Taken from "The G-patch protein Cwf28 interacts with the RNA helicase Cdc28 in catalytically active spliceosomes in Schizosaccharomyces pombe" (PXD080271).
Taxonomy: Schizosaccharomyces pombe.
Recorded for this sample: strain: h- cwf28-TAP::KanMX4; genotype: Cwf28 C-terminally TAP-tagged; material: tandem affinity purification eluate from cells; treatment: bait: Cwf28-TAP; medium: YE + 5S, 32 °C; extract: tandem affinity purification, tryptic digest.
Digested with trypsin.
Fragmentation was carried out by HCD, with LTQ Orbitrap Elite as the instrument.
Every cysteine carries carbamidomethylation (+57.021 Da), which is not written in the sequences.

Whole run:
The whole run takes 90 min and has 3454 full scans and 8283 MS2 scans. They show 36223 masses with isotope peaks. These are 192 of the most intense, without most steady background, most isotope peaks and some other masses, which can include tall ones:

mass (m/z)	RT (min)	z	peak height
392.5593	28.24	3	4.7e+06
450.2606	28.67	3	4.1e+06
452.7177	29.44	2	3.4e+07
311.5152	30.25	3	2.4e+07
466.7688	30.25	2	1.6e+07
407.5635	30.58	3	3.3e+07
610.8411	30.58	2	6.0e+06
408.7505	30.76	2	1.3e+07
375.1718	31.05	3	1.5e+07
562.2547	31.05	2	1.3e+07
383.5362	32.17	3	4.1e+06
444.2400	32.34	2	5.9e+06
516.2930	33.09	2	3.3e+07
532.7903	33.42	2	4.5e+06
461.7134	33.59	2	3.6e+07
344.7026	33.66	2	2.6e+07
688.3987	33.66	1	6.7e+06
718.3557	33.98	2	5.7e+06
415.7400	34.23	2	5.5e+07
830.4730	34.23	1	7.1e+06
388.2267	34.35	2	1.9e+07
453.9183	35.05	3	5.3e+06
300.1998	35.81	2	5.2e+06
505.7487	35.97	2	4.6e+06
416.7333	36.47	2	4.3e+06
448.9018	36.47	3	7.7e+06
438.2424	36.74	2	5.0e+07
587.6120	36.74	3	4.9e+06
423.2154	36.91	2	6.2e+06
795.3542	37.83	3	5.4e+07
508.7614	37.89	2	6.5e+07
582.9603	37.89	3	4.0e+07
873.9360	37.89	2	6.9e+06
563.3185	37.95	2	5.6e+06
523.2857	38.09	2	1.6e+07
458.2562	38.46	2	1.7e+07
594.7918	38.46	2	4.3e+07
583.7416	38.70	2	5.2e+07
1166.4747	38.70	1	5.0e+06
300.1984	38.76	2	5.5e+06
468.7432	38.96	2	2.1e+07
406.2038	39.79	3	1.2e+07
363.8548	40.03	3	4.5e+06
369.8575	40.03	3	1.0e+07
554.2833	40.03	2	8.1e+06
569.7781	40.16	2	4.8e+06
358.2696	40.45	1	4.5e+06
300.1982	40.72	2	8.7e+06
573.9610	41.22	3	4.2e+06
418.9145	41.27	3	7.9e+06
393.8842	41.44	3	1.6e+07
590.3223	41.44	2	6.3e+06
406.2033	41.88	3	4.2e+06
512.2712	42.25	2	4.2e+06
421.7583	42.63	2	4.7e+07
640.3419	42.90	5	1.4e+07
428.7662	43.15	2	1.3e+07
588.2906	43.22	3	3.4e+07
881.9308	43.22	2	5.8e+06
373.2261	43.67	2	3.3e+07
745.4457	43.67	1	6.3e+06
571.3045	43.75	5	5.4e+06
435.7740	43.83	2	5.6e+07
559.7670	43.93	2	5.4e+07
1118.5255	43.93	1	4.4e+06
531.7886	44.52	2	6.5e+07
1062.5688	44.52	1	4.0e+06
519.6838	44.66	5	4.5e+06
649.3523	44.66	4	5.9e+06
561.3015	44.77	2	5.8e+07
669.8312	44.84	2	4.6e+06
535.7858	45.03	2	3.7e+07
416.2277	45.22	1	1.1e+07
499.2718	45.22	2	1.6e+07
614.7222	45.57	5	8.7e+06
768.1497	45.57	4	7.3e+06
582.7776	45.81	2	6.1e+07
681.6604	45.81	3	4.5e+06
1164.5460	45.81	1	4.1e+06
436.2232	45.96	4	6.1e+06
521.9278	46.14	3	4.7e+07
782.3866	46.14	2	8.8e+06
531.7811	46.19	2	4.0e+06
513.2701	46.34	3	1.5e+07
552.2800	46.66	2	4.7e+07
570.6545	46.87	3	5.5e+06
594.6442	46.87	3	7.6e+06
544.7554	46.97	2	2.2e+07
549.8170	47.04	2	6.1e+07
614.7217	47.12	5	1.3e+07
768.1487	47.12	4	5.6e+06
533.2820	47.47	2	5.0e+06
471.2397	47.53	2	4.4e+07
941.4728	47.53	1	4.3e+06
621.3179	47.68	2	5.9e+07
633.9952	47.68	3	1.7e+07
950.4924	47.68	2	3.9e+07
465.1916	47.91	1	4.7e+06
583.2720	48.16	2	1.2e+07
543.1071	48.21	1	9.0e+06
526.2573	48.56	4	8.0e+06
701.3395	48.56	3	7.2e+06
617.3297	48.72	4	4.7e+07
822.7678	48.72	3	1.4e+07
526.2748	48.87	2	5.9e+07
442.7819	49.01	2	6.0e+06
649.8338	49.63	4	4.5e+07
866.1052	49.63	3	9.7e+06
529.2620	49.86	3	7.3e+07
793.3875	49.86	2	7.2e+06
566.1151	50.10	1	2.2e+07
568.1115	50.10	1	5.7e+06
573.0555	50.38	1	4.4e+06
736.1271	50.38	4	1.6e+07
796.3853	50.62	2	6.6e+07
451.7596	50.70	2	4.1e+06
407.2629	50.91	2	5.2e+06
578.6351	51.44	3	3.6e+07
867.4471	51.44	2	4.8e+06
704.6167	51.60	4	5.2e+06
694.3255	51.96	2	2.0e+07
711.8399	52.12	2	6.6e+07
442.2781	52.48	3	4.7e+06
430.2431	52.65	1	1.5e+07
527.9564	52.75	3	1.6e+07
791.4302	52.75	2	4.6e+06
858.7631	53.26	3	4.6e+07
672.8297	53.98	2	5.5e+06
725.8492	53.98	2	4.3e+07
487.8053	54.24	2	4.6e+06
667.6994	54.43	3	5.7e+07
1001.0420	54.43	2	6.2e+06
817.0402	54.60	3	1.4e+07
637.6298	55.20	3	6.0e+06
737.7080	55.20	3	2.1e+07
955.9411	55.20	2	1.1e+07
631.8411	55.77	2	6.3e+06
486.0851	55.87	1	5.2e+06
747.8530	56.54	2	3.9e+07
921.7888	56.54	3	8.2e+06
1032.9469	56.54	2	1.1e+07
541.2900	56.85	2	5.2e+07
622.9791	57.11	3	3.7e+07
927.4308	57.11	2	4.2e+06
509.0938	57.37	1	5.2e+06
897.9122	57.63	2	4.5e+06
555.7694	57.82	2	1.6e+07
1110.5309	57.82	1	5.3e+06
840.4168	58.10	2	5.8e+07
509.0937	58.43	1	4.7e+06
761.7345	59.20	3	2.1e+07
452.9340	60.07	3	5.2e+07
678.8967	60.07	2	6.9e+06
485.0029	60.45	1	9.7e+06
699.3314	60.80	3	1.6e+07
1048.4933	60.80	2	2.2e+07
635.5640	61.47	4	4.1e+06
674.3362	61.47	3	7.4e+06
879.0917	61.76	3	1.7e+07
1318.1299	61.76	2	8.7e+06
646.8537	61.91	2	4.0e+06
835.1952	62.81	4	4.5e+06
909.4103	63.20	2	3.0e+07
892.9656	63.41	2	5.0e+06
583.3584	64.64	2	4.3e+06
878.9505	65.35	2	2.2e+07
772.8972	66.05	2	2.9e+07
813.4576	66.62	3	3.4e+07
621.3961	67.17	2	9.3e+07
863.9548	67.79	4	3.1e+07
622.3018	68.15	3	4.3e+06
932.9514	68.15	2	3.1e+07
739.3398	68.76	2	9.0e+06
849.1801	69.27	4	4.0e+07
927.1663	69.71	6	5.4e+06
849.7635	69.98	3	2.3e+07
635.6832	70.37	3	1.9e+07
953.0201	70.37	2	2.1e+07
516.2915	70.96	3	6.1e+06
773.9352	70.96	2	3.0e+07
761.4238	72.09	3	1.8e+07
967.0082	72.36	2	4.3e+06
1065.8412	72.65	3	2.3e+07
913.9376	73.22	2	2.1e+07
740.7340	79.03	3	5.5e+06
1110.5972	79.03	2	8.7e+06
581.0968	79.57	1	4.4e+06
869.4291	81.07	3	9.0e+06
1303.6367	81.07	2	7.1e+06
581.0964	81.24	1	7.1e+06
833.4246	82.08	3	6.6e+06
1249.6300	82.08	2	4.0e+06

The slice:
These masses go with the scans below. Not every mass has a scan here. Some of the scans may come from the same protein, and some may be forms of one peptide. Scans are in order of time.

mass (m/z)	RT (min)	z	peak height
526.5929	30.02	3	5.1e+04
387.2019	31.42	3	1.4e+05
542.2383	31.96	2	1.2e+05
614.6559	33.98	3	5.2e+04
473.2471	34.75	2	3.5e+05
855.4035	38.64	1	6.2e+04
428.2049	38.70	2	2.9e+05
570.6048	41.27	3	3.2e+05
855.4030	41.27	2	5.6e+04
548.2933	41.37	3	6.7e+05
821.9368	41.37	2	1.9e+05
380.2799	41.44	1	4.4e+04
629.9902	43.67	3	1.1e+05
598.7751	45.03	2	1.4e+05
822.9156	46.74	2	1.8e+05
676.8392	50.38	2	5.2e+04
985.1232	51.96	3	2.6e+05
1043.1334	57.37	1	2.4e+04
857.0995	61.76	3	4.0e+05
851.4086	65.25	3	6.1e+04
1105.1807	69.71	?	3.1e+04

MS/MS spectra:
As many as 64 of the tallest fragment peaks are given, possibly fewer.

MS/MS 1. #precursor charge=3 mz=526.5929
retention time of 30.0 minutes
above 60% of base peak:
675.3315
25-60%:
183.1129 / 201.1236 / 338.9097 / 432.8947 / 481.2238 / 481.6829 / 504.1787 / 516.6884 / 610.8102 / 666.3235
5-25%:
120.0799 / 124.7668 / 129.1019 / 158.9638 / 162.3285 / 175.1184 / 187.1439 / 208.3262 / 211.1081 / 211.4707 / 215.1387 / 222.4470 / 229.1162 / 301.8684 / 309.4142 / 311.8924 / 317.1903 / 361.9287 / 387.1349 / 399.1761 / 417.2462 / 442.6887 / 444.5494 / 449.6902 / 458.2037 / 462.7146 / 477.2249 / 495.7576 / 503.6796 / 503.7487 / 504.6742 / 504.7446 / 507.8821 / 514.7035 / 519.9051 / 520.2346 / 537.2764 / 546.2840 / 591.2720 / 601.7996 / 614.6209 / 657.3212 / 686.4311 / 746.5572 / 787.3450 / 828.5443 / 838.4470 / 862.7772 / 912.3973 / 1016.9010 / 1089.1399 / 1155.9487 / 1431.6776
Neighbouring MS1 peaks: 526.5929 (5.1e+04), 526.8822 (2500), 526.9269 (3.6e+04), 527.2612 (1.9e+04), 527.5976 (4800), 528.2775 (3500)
Annotated peaks:
175.1184 → y1
317.1903 → y5(2+)
417.2462 → y7(2+)
546.2840 → y9(2+)
610.8102 → y10(2+)
675.3315 → y11(2+)
229.1162 → b2
537.2764 → y9-18(2+)
601.7996 → y10-18(2+)
666.3235 → y11-18(2+)
1431.6776 → y12-17
211.1081 → b2-18
201.1236 → a2
Call: EVEEEESISDKKR
Probability correct: 99%
Also possible: -

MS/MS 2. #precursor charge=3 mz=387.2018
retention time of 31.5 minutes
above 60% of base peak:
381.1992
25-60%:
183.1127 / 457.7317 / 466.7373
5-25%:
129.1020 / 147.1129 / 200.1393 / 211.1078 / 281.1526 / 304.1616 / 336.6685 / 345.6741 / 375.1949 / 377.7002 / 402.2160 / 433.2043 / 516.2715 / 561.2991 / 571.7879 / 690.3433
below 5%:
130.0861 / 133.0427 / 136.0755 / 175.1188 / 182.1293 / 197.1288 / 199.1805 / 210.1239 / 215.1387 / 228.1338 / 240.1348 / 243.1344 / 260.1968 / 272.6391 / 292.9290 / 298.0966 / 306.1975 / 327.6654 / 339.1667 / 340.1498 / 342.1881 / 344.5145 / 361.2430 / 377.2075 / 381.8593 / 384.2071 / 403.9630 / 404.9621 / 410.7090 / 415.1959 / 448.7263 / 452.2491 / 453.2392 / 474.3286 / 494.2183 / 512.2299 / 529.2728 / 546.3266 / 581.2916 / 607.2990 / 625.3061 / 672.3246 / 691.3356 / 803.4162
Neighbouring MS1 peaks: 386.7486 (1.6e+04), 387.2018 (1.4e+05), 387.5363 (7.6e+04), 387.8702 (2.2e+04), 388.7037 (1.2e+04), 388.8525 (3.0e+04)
Annotated peaks:
175.1188 → y1
304.1616 → y2
433.2043 → y3
561.2991 → y4
281.1526 → y4(2+)
690.3433 → y5
345.6741 → y5(2+)
402.2160 → y6(2+)
466.7373 → y7(2+)
516.2715 → y8(2+)
344.5145 → y8(3+)
228.1338 → b2
415.1959 → y3-18
272.6391 → y4-17(2+)
672.3246 → y5-18
336.6685 → y5-18(2+)
457.7317 → y7-18(2+)
210.1239 → b2-18
211.1078 → b2-17
339.1667 → b3-18
340.1498 → b3-17
452.2491 → b4-18
581.2916 → b5-18
200.1393 → a2
381.1992 → precursor-18(3+)
215.1387 → int(EL-28)
243.1344 → int(EL)
Call: QVELEKEER
Probability correct: 99%
Also possible: -

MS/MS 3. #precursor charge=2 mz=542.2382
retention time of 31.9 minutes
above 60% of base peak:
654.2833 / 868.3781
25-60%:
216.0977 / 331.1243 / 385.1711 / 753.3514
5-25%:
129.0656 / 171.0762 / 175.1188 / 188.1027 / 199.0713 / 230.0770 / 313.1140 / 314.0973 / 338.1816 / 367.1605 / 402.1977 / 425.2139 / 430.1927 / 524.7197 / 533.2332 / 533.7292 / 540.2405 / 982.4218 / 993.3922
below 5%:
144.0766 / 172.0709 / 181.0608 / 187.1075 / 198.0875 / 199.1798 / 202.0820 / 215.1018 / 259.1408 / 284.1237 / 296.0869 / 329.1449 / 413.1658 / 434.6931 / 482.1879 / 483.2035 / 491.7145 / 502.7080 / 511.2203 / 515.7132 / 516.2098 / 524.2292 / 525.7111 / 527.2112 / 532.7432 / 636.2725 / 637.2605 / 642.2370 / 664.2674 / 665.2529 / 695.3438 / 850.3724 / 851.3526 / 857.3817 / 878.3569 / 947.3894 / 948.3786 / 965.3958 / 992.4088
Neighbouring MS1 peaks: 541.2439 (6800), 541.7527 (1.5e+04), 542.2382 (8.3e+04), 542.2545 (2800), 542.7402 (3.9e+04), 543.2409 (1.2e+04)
Annotated peaks:
175.1188 → y1
338.1816 → y2
425.2139 → y3
540.2405 → y4
654.2833 → y5
753.3514 → y6
868.3781 → y7
434.6931 → y7(2+)
982.4218 → y8
491.7145 → y8(2+)
216.0977 → b2
331.1243 → b3
430.1927 → b4
636.2725 → y5-18
637.2605 → y5-17
850.3724 → y7-18
851.3526 → y7-17
965.3958 → y8-17
483.2035 → y8-17(2+)
198.0875 → b2-18
199.0713 → b2-17
313.1140 → b3-18
314.0973 → b3-17
413.1658 → b4-17
527.2112 → b5-17
642.2370 → b6-17
188.1027 → a2
402.1977 → a4
533.2332 → precursor-18(2+)
533.7292 → precursor-17(2+)
187.1075 → int(DV-28)
202.0820 → int(ND-28)
215.1018 → int(DV)
230.0770 → int(ND)
329.1449 → int(NDV)
Call: TNDVNDSYR
Probability correct: 99%
Also possible: -

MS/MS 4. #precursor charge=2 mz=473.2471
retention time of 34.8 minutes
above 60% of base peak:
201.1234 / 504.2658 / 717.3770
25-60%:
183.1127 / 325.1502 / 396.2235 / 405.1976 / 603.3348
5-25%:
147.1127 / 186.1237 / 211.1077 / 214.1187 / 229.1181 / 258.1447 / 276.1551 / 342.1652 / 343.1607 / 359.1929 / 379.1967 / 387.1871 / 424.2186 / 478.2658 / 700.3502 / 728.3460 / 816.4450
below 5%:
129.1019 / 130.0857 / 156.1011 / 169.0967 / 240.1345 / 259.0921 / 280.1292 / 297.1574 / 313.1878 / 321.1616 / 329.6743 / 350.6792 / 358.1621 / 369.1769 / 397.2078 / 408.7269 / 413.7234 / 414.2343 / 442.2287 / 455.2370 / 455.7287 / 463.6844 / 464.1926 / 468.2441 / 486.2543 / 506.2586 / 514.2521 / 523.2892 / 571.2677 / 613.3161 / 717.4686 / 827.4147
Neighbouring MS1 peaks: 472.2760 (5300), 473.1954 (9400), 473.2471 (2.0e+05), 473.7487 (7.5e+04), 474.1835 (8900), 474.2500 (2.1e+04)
Annotated peaks:
147.1127 → y1
276.1551 → y2
405.1976 → y3
504.2658 → y4
603.3348 → y5
717.3770 → y6
359.1929 → y6(2+)
816.4450 → y7
408.7269 → y7(2+)
229.1181 → b2
343.1607 → b3
442.2287 → b4
129.1019 → y1-18
130.0857 → y1-17
258.1447 → y2-18
387.1871 → y3-18
486.2543 → y4-18
700.3502 → y6-17
350.6792 → y6-17(2+)
211.1077 → b2-18
325.1502 → b3-18
424.2186 → b4-18
523.2892 → b5-18
201.1234 → a2
414.2343 → a4
186.1237 → int(VN-28)
214.1187 → int(VN)
259.0921 → int(EE)
313.1878 → int(VNV)
358.1621 → int(VEE)
Call: EVNVVEEK
Probability correct: 99%
Also possible: -

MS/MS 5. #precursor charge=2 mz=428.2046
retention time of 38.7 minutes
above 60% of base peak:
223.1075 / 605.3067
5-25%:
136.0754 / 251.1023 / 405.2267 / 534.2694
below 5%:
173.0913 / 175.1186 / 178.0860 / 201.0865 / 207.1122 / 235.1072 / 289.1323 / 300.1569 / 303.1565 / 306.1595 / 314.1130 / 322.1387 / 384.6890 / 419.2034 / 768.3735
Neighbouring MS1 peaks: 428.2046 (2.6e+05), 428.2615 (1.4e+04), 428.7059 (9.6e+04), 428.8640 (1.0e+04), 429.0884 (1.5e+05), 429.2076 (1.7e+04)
Annotated peaks:
175.1186 → y1
306.1595 → y2
405.2267 → y3
534.2694 → y4
605.3067 → y5
303.1565 → y5(2+)
768.3735 → y6
384.6890 → y6(2+)
251.1023 → b2
322.1387 → b3
289.1323 → y2-17
223.1075 → a2
419.2034 → precursor-18(2+)
173.0913 → int(AE-28)
201.0865 → int(AE)
207.1122 → int(YA-28)
235.1072 → int(YA)
300.1569 → int(AEV)
136.0754 → immonium Y
Call: SYAEVMR
Probability correct: 99%
Also possible: -

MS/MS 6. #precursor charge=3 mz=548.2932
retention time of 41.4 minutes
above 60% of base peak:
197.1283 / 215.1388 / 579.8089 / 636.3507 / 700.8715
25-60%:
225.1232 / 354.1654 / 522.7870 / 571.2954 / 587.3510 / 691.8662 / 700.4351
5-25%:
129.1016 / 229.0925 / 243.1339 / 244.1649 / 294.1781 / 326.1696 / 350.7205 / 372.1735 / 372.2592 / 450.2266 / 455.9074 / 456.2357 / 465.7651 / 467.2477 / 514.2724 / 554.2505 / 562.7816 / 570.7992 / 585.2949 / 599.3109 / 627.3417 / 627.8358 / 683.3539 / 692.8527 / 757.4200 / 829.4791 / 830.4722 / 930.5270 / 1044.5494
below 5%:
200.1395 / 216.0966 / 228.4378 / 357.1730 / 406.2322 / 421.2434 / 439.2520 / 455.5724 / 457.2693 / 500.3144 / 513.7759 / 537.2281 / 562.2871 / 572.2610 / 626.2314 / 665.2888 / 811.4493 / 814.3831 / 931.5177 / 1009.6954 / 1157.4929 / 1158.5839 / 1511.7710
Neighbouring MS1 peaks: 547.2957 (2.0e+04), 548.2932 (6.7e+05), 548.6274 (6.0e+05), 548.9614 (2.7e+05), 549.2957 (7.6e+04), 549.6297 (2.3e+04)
Annotated peaks:
244.1649 → y2
372.2592 → y3
500.3144 → y4
587.3510 → y5
294.1781 → y5(2+)
700.4351 → y6
350.7205 → y6(2+)
829.4791 → y7
930.5270 → y8
465.7651 → y8(2+)
522.7870 → y9(2+)
579.8089 → y10(2+)
636.3507 → y11(2+)
700.8715 → y12(2+)
757.4200 → y13(2+)
243.1339 → b2
372.1735 → b3
129.1016 → y1-18
406.2322 → y7-18(2+)
513.7759 → y9-18(2+)
514.2724 → y9-17(2+)
570.7992 → y10-18(2+)
571.2954 → y10-17(2+)
627.3417 → y11-18(2+)
627.8358 → y11-17(2+)
691.8662 → y12-18(2+)
225.1232 → b2-18
354.1654 → b3-18
467.2477 → b4-18
215.1388 → a2
216.0966 → int(NT)
229.0925 → int(NN)
Call: ELELNNTEISQKPK
Probability correct: 99%
Also possible: -

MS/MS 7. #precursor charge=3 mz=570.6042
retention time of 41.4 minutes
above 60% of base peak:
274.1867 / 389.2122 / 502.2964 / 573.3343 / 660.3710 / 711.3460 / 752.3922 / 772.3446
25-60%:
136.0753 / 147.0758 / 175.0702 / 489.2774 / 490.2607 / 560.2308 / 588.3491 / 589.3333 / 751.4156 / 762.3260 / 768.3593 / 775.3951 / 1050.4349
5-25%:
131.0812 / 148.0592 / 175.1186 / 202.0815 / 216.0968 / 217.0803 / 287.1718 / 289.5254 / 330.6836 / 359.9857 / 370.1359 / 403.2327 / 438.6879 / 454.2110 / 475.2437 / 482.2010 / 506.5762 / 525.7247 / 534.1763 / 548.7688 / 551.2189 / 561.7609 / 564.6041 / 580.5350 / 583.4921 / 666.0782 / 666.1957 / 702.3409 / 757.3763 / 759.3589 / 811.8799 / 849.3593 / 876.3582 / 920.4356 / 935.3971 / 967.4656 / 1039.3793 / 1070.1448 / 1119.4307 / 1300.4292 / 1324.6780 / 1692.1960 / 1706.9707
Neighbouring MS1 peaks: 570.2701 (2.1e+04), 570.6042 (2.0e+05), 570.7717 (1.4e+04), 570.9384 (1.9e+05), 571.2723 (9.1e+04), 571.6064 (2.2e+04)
Annotated peaks:
175.1186 → y1
274.1867 → y2
389.2122 → y3
502.2964 → y4
573.3343 → y5
287.1718 → y5(2+)
660.3710 → y6
330.6836 → y6(2+)
775.3951 → y7
711.3460 → y12(2+)
811.8799 → y14(2+)
175.0702 → b2
772.3446 → b7
935.3971 → b8
1050.4349 → b9
525.7247 → b9(2+)
768.3593 → b14(2+)
757.3763 → y7-18
920.4356 → y8-18
702.3409 → y12-18(2+)
759.3589 → y13-18(2+)
560.2308 → b10-18(2+)
147.0758 → a2
564.6041 → precursor-18(3+)
202.0815 → int(SN)
762.3260 → int(PKEEYD)
136.0753 → immonium Y
Call: SSNPKEEYDSAIDVR
Probability correct: 99%
Also possible: -

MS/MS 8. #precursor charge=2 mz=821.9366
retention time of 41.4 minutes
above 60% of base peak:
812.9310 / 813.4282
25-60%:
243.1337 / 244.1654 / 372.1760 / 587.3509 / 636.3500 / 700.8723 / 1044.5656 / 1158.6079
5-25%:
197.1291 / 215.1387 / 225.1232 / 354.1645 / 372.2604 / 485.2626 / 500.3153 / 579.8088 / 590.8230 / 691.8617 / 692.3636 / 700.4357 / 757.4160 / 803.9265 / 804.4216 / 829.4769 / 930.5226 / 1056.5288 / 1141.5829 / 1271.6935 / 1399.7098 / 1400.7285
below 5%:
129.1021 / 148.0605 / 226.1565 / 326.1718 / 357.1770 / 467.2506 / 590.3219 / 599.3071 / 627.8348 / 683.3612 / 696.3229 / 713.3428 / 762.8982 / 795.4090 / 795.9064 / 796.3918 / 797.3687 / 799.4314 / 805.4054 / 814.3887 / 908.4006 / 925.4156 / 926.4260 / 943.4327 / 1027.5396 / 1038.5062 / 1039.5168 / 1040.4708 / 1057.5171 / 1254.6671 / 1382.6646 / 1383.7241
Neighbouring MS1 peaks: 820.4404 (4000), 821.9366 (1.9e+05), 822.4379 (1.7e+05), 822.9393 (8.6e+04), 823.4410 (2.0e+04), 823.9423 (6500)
The same neutral mass as scan 6, at another charge and at about the same time. Recurring here: that scan's y5, y6, y7, y8, y10(2+), y11(2+), y12(2+) and y13(2+).
Annotated peaks:
244.1654 → y2
372.2604 → y3
500.3153 → y4
587.3509 → y5
700.4357 → y6
829.4769 → y7
930.5226 → y8
1044.5656 → y9
1158.6079 → y10
579.8088 → y10(2+)
1271.6935 → y11
636.3500 → y11(2+)
1400.7285 → y12
700.8723 → y12(2+)
757.4160 → y13(2+)
243.1337 → b2
372.1760 → b3
485.2626 → b4
599.3071 → b5
713.3428 → b6
814.3887 → b7
943.4327 → b8
1056.5288 → b9
1399.7098 → b12
129.1021 → y1-18
226.1565 → y2-18
1027.5396 → y9-17
1141.5829 → y10-17
1254.6671 → y11-17
627.8348 → y11-17(2+)
1383.7241 → y12-17
691.8617 → y12-18(2+)
692.3636 → y12-17(2+)
225.1232 → b2-18
354.1645 → b3-18
467.2506 → b4-18
696.3229 → b6-17
796.3918 → b7-18
797.3687 → b7-17
925.4156 → b8-18
1038.5062 → b9-18
1382.6646 → b12-17
215.1387 → a2
812.9310 → precursor-18(2+)
813.4282 → precursor-17(2+)
357.1770 → int(ELN)
Call: ELELNNTEISQKPK
Probability correct: 99%
Also possible: -

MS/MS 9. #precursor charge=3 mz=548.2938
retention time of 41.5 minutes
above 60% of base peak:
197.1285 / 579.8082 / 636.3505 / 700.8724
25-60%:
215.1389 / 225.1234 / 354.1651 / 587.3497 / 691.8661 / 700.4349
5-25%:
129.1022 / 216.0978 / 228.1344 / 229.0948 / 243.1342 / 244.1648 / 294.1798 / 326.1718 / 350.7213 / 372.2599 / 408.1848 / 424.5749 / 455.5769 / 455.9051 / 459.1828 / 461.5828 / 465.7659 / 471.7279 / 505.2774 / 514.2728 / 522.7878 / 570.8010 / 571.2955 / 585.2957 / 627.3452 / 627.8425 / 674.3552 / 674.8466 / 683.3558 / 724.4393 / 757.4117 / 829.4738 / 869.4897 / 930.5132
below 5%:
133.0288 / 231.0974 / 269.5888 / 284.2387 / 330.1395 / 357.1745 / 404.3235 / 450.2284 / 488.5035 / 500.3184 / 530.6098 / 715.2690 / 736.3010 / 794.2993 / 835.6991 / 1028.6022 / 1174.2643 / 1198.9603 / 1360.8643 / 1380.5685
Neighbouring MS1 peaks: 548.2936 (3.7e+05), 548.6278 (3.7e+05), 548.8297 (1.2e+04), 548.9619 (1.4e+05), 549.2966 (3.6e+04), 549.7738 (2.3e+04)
The same neutral mass as scan 8, in a different charge state and at about the same time. Shared peaks include scan 8's y4, y5, y6, y7, y10(2+), y11(2+), y12(2+) and y13(2+).
Annotated peaks:
244.1648 → y2
372.2599 → y3
500.3184 → y4
587.3497 → y5
294.1798 → y5(2+)
700.4349 → y6
350.7213 → y6(2+)
829.4738 → y7
465.7659 → y8(2+)
522.7878 → y9(2+)
579.8082 → y10(2+)
636.3505 → y11(2+)
700.8724 → y12(2+)
757.4117 → y13(2+)
505.2774 → y13(3+)
243.1342 → b2
129.1022 → y1-18
514.2728 → y9-17(2+)
570.8010 → y10-18(2+)
571.2955 → y10-17(2+)
627.3452 → y11-18(2+)
627.8425 → y11-17(2+)
691.8661 → y12-18(2+)
225.1234 → b2-18
354.1651 → b3-18
215.1389 → a2
216.0978 → int(NT)
228.1344 → int(LN)
229.0948 → int(NN)
231.0974 → int(TE)
330.1395 → int(NNT)
357.1745 → int(ELN)
459.1828 → int(NNTE)
Call: ELELNNTEISQKPK
Probability correct: 99%
Also possible: -

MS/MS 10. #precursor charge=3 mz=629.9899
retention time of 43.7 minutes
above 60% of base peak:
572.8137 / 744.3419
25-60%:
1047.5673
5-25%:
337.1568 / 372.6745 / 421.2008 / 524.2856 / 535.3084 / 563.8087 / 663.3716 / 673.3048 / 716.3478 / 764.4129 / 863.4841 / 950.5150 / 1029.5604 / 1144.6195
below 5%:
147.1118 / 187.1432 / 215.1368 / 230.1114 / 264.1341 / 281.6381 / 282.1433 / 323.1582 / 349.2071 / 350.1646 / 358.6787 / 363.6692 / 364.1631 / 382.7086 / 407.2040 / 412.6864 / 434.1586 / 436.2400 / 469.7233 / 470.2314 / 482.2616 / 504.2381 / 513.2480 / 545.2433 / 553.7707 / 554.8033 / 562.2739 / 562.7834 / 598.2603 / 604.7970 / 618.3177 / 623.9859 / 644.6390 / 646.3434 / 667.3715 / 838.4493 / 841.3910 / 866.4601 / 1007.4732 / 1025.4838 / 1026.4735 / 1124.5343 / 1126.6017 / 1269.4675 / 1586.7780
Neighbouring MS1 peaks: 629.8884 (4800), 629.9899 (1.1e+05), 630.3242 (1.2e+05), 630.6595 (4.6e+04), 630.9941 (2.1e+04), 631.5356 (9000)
Annotated peaks:
147.1118 → y1
349.2071 → y3
436.2400 → y4
535.3084 → y5
663.3716 → y6
764.4129 → y7
382.7086 → y7(2+)
863.4841 → y8
950.5150 → y9
1047.5673 → y10
524.2856 → y10(2+)
1144.6195 → y11
572.8137 → y11(2+)
545.2433 → b4
673.3048 → b5
337.1568 → b5(2+)
744.3419 → b6
372.6745 → b6(2+)
841.3910 → b7
421.2008 → b7(2+)
469.7233 → b8(2+)
1025.4838 → b9
513.2480 → b9(2+)
1124.5343 → b10
562.7834 → b10(2+)
646.3434 → y6-17
1029.5604 → y10-18
1126.6017 → y11-18
563.8087 → y11-18(2+)
363.6692 → b6-18(2+)
364.1631 → b6-17(2+)
412.6864 → b7-17(2+)
1007.4732 → b9-18
504.2381 → b9-18(2+)
553.7707 → b10-18(2+)
604.7970 → b11-17(2+)
716.3478 → a6
623.9859 → precursor-18(3+)
230.1114 → int(TQ)
264.1341 → int(PPS-18)
282.1433 → int(PPS)
482.2616 → int(PPSVT)
Call: SRWDQAPPSVTQVSTTK
Probability correct: 99%
Also possible: -

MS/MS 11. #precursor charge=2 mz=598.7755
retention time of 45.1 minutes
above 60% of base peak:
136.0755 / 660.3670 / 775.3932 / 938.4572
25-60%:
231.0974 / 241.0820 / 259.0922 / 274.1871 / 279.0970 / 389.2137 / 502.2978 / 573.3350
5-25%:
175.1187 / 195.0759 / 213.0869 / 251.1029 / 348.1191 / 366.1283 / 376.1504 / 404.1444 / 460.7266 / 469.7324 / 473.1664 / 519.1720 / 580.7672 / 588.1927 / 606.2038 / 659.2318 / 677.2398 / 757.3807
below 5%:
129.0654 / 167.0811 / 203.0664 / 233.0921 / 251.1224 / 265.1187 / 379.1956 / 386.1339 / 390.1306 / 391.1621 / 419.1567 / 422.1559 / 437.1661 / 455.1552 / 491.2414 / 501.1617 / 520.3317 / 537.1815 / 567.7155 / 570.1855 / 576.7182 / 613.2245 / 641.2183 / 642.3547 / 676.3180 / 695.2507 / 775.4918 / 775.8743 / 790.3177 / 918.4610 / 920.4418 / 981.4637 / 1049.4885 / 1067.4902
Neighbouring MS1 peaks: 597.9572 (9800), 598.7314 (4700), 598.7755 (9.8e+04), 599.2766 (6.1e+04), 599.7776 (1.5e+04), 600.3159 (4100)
Against scan 7, this peptide measures about 513.25 Da lighter. Shared peaks include that scan's y1, y2, y3, y4, y5, y6 and y7. Shifted by that mass: that scan's b7 to 259.0922 (b2 here), b9 to 537.1815 (b4 here).
Annotated peaks:
175.1187 → y1
274.1871 → y2
389.2137 → y3
502.2978 → y4
573.3350 → y5
660.3670 → y6
775.3932 → y7
938.4572 → y8
469.7324 → y8(2+)
1067.4902 → y9
259.0922 → b2
422.1559 → b3
537.1815 → b4
695.2507 → b6
642.3547 → y6-18
757.3807 → y7-18
379.1956 → y7-18(2+)
920.4418 → y8-18
460.7266 → y8-18(2+)
1049.4885 → y9-18
241.0820 → b2-18
404.1444 → b3-18
519.1720 → b4-18
606.2038 → b5-18
677.2398 → b6-18
790.3177 → b7-18
231.0974 → a2
203.0664 → int(DS)
251.1029 → int(YD-28)
279.0970 → int(YD)
348.1191 → int(YDS-18)
366.1283 → int(YDS)
437.1661 → int(YDSA)
136.0755 → immonium Y
Call: EEYDSAIDVR
Probability correct: 99%
Also possible: -

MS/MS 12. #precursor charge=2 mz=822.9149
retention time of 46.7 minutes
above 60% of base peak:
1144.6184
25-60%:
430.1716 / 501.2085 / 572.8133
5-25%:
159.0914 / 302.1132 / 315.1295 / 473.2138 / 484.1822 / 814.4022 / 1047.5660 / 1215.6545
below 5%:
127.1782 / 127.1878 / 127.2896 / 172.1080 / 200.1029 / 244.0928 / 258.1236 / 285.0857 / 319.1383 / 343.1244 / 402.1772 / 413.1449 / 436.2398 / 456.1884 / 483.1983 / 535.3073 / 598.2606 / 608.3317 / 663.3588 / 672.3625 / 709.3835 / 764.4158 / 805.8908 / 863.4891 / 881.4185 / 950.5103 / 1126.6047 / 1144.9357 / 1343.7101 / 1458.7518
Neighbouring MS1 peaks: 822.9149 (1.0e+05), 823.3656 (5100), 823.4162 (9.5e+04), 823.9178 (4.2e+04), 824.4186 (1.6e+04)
Against scan 10, this peptide measures about 243.13 Da lighter. The peaks in common include scan 10's y4, y5, y7, y8, y9, y10, y11 and y11(2+). Shifted by that mass: that scan's b4 to 302.1132 (b2 here), b5 to 430.1716 (b3 here), b6 to 501.2085 (b4 here), b7 to 598.2606 (b5 here), b10 to 881.4185 (b8 here).
Annotated peaks:
436.2398 → y4
535.3073 → y5
764.4158 → y7
863.4891 → y8
950.5103 → y9
1047.5660 → y10
1144.6184 → y11
572.8133 → y11(2+)
1215.6545 → y12
608.3317 → y12(2+)
1343.7101 → y13
672.3625 → y13(2+)
1458.7518 → y14
302.1132 → b2
430.1716 → b3
501.2085 → b4
598.2606 → b5
881.4185 → b8
1126.6047 → y11-18
413.1449 → b3-17
483.1983 → b4-18
484.1822 → b4-17
402.1772 → a3
473.2138 → a4
814.4022 → precursor-17(2+)
172.1080 → int(QA-28)
200.1029 → int(QA)
244.0928 → int(DQ)
315.1295 → int(DQA)
159.0914 → immonium W
Call: WDQAPPSVTQVSTTK
Probability correct: 99%
Also possible: -

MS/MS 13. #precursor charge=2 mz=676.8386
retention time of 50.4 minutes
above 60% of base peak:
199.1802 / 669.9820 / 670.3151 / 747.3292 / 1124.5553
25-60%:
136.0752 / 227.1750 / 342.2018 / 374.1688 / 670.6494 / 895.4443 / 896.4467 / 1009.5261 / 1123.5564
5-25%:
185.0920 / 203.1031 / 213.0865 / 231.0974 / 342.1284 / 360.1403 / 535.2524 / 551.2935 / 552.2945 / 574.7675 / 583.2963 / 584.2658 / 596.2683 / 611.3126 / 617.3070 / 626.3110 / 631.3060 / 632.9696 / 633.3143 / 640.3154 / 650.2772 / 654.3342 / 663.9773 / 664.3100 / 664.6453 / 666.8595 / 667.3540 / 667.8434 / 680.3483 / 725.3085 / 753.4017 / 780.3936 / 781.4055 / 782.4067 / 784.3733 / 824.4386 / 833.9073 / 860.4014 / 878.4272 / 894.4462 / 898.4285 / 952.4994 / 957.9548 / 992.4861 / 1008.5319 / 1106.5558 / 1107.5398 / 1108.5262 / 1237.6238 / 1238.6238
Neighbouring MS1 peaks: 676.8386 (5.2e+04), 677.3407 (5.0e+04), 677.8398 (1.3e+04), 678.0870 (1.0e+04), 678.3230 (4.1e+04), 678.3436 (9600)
Annotated peaks:
583.2963 → y4
654.3342 → y5
753.4017 → y6
824.4386 → y7
952.4994 → y8
1009.5261 → y9
992.4861 → y9-17
Call: AGNTGQAVAFFNR
Probability correct: 90%
Also possible: -

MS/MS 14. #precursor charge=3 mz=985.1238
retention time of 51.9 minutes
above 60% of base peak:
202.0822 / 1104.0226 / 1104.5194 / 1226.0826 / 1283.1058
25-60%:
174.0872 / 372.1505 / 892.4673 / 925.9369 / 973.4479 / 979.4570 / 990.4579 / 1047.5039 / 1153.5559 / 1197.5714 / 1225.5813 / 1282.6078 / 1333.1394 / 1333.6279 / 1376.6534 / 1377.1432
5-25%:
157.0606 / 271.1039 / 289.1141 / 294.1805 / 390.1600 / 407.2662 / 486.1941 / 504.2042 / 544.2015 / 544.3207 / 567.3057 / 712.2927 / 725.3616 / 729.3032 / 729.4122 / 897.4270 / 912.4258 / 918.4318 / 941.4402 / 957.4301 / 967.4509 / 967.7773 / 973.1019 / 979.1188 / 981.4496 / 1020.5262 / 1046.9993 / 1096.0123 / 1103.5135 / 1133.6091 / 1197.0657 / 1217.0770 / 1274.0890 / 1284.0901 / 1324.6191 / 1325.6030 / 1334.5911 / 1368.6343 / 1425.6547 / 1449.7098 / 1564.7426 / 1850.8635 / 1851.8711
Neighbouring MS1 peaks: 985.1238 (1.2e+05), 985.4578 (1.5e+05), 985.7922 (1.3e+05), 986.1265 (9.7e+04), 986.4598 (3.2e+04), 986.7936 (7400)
Annotated peaks:
294.1805 → y2
407.2662 → y3
544.3207 → y4
892.4673 → y7
1020.5262 → y8
1133.6091 → y9
567.3057 → y9(2+)
1449.7098 → y12
725.3616 → y12(2+)
1564.7426 → y13
897.4270 → y15(2+)
1850.8635 → y16
925.9369 → y16(2+)
990.4579 → y17(2+)
1046.9993 → y18(2+)
1104.0226 → y19(2+)
1153.5559 → y20(2+)
1197.0657 → y21(2+)
1225.5813 → y22(2+)
1282.6078 → y23(2+)
1333.1394 → y24(2+)
1376.6534 → y25(2+)
202.0822 → b2
289.1141 → b3
390.1600 → b4
504.2042 → b5
981.4496 → y17-18(2+)
1217.0770 → y22-17(2+)
1274.0890 → y23-17(2+)
1324.6191 → y24-17(2+)
271.1039 → b3-18
372.1505 → b4-18
486.1941 → b5-18
544.2015 → b6-17
957.4301 → b10-17
174.0872 → a2
979.1188 → precursor-18(3+)
979.4570 → precursor-17(3+)
1047.5039 → y18(2+) isotope
1104.5194 → y19(2+) isotope
1197.5714 → y21(2+) isotope
1226.0826 → y22(2+) isotope
1283.1058 → y23(2+) isotope
1377.1432 → y25(2+) isotope
1851.8711 → y16 isotope
Call: NSSTNGSVNIEGTQDSNDLQYNAHLFK
Probability correct: 99%
Also possible: -

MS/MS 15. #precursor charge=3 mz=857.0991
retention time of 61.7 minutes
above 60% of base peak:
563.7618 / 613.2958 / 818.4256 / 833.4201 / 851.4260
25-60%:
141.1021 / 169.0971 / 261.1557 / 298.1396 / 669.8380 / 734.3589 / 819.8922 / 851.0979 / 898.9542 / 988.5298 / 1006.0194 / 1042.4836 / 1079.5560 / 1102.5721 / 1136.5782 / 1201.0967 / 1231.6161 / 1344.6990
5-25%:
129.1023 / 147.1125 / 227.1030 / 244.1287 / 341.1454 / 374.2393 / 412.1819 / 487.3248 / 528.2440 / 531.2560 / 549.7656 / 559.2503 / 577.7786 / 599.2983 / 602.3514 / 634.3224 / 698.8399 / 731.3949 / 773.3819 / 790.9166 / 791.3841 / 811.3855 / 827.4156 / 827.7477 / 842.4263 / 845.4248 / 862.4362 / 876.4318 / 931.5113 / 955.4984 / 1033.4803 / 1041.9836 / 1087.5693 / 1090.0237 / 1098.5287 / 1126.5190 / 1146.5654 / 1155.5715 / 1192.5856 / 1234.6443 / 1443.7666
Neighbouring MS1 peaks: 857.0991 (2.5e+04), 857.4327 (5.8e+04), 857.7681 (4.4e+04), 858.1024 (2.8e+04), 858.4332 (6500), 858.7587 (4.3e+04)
Annotated peaks:
147.1125 → y1
261.1557 → y2
374.2393 → y3
487.3248 → y4
602.3514 → y5
731.3949 → y6
818.4256 → y7
931.5113 → y8
988.5298 → y9
1102.5721 → y10
1231.6161 → y11
1344.6990 → y12
1443.7666 → y13
790.9166 → y14(2+)
898.9542 → y16(2+)
955.4984 → y17(2+)
1006.0194 → y18(2+)
1079.5560 → y19(2+)
1136.5782 → y20(2+)
1201.0967 → y21(2+)
833.4201 → y22(3+)
169.0971 → b2
298.1396 → b3
412.1819 → b4
559.2503 → b5
773.3819 → b7
1126.5190 → b10
563.7618 → b10(2+)
613.2958 → b11(2+)
669.8380 → b12(2+)
734.3589 → b13(2+)
791.3841 → b14(2+)
819.8922 → b15(2+)
876.4318 → b16(2+)
1041.9836 → b19(2+)
1098.5287 → b20(2+)
129.1023 → y1-18
244.1287 → y2-17
1192.5856 → y21-17(2+)
811.3855 → b15-17(2+)
1033.4803 → b19-17(2+)
1146.5654 → b21-17(2+)
141.1021 → a2
531.2560 → a5
851.0979 → precursor-18(3+)
851.4260 → precursor-17(3+)
227.1030 → int(PE)
341.1454 → int(PEN)
1042.4836 → b19(2+) isotope
Call: APENFTISEHVIENGISEDLINK
Probability correct: 99%
Also possible: -

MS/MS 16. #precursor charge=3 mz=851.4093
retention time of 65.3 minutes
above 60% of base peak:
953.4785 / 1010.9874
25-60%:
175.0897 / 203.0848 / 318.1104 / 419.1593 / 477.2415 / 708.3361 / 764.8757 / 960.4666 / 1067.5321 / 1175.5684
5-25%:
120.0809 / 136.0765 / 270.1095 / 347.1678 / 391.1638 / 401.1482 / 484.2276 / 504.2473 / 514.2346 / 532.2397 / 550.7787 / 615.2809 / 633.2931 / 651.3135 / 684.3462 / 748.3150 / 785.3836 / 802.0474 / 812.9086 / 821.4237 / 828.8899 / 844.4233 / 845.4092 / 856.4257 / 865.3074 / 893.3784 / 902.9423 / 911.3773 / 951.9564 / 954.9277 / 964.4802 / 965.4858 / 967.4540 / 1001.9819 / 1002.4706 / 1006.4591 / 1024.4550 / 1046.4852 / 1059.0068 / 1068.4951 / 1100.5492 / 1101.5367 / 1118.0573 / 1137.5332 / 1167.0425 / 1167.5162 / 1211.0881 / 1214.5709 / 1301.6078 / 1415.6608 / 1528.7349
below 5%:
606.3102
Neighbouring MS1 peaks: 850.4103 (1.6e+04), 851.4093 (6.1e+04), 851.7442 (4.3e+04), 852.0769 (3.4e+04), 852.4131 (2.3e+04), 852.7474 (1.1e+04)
Annotated peaks:
347.1678 → y3
484.2276 → y4
684.3462 → y6
785.3836 → y7
856.4257 → y8
953.4785 → y9
477.2415 → y9(2+)
1100.5492 → y10
550.7787 → y10(2+)
1214.5709 → y11
1301.6078 → y12
651.3135 → y12(2+)
1415.6608 → y13
708.3361 → y13(2+)
1528.7349 → y14
764.8757 → y14(2+)
821.4237 → y15(2+)
902.9423 → y16(2+)
960.4666 → y17(2+)
1010.9874 → y18(2+)
1067.5321 → y19(2+)
1118.0573 → y20(2+)
1175.5684 → y21(2+)
1211.0881 → y22(2+)
203.0848 → b2
318.1104 → b3
419.1593 → b4
532.2397 → b5
633.2931 → b6
748.3150 → b7
911.3773 → b8
1024.4550 → b9
1137.5332 → b10
812.9086 → y15-17(2+)
951.9564 → y17-17(2+)
1001.9819 → y18-18(2+)
1002.4706 → y18-17(2+)
1059.0068 → y19-17(2+)
1167.0425 → y21-17(2+)
401.1482 → b4-18
514.2346 → b5-18
615.2809 → b6-18
893.3784 → b8-18
1006.4591 → b9-18
175.0897 → a2
391.1638 → a4
504.2473 → a5
845.4092 → precursor-18(3+)
120.0809 → immonium F
136.0765 → immonium Y
Call: MADTLTDYLLNSNFPATSIHGDR
Probability correct: 99%
Also possible: -

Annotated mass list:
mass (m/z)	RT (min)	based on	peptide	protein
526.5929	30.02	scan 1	EVEEEESISDKKR	prp10
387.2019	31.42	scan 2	QVELEKEER	prp10
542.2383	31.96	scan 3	TNDVNDSYR	prp10
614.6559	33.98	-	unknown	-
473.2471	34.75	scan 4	EVNVVEEK	prp10
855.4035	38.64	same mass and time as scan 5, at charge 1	SYAEVMR	prp10
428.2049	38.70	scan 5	SYAEVMR	prp10
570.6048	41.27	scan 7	SSNPKEEYDSAIDVR	prp10
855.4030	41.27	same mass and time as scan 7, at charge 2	SSNPKEEYDSAIDVR	prp10
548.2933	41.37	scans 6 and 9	ELELNNTEISQKPK	prp10
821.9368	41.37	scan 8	ELELNNTEISQKPK	prp10
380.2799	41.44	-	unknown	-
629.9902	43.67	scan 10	SRWDQAPPSVTQVSTTK	prp10
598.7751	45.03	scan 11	EEYDSAIDVR	prp10
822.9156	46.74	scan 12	WDQAPPSVTQVSTTK	prp10
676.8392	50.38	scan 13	AGNTGQAVAFFNR	ded1
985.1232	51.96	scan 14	NSSTNGSVNIEGTQDSNDLQYNAHLFK	prp10
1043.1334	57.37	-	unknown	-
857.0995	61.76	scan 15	APENFTISEHVIENGISEDLINK	prp10
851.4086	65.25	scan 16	MADTLTDYLLNSNFPATSIHGDR	ded1
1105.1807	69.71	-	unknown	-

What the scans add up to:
- Scans 1, 2, 3, 4, 5, 6, 7, 8, 9, 10, 11, 12, 14 and 15: 12 peptides of U2 snRNP component prp10 (prp10, Q10178). These scans cover residues 45-86, 99-107, 174-189, 206-232, 234-250 and 258-288 of its 1205 residues.
- Scans 13 and 16: 2 peptides of ATP-dependent RNA helicase ded1 (ded1, O13370). These scans cover residues 442-464 and 524-536 of its 636 residues.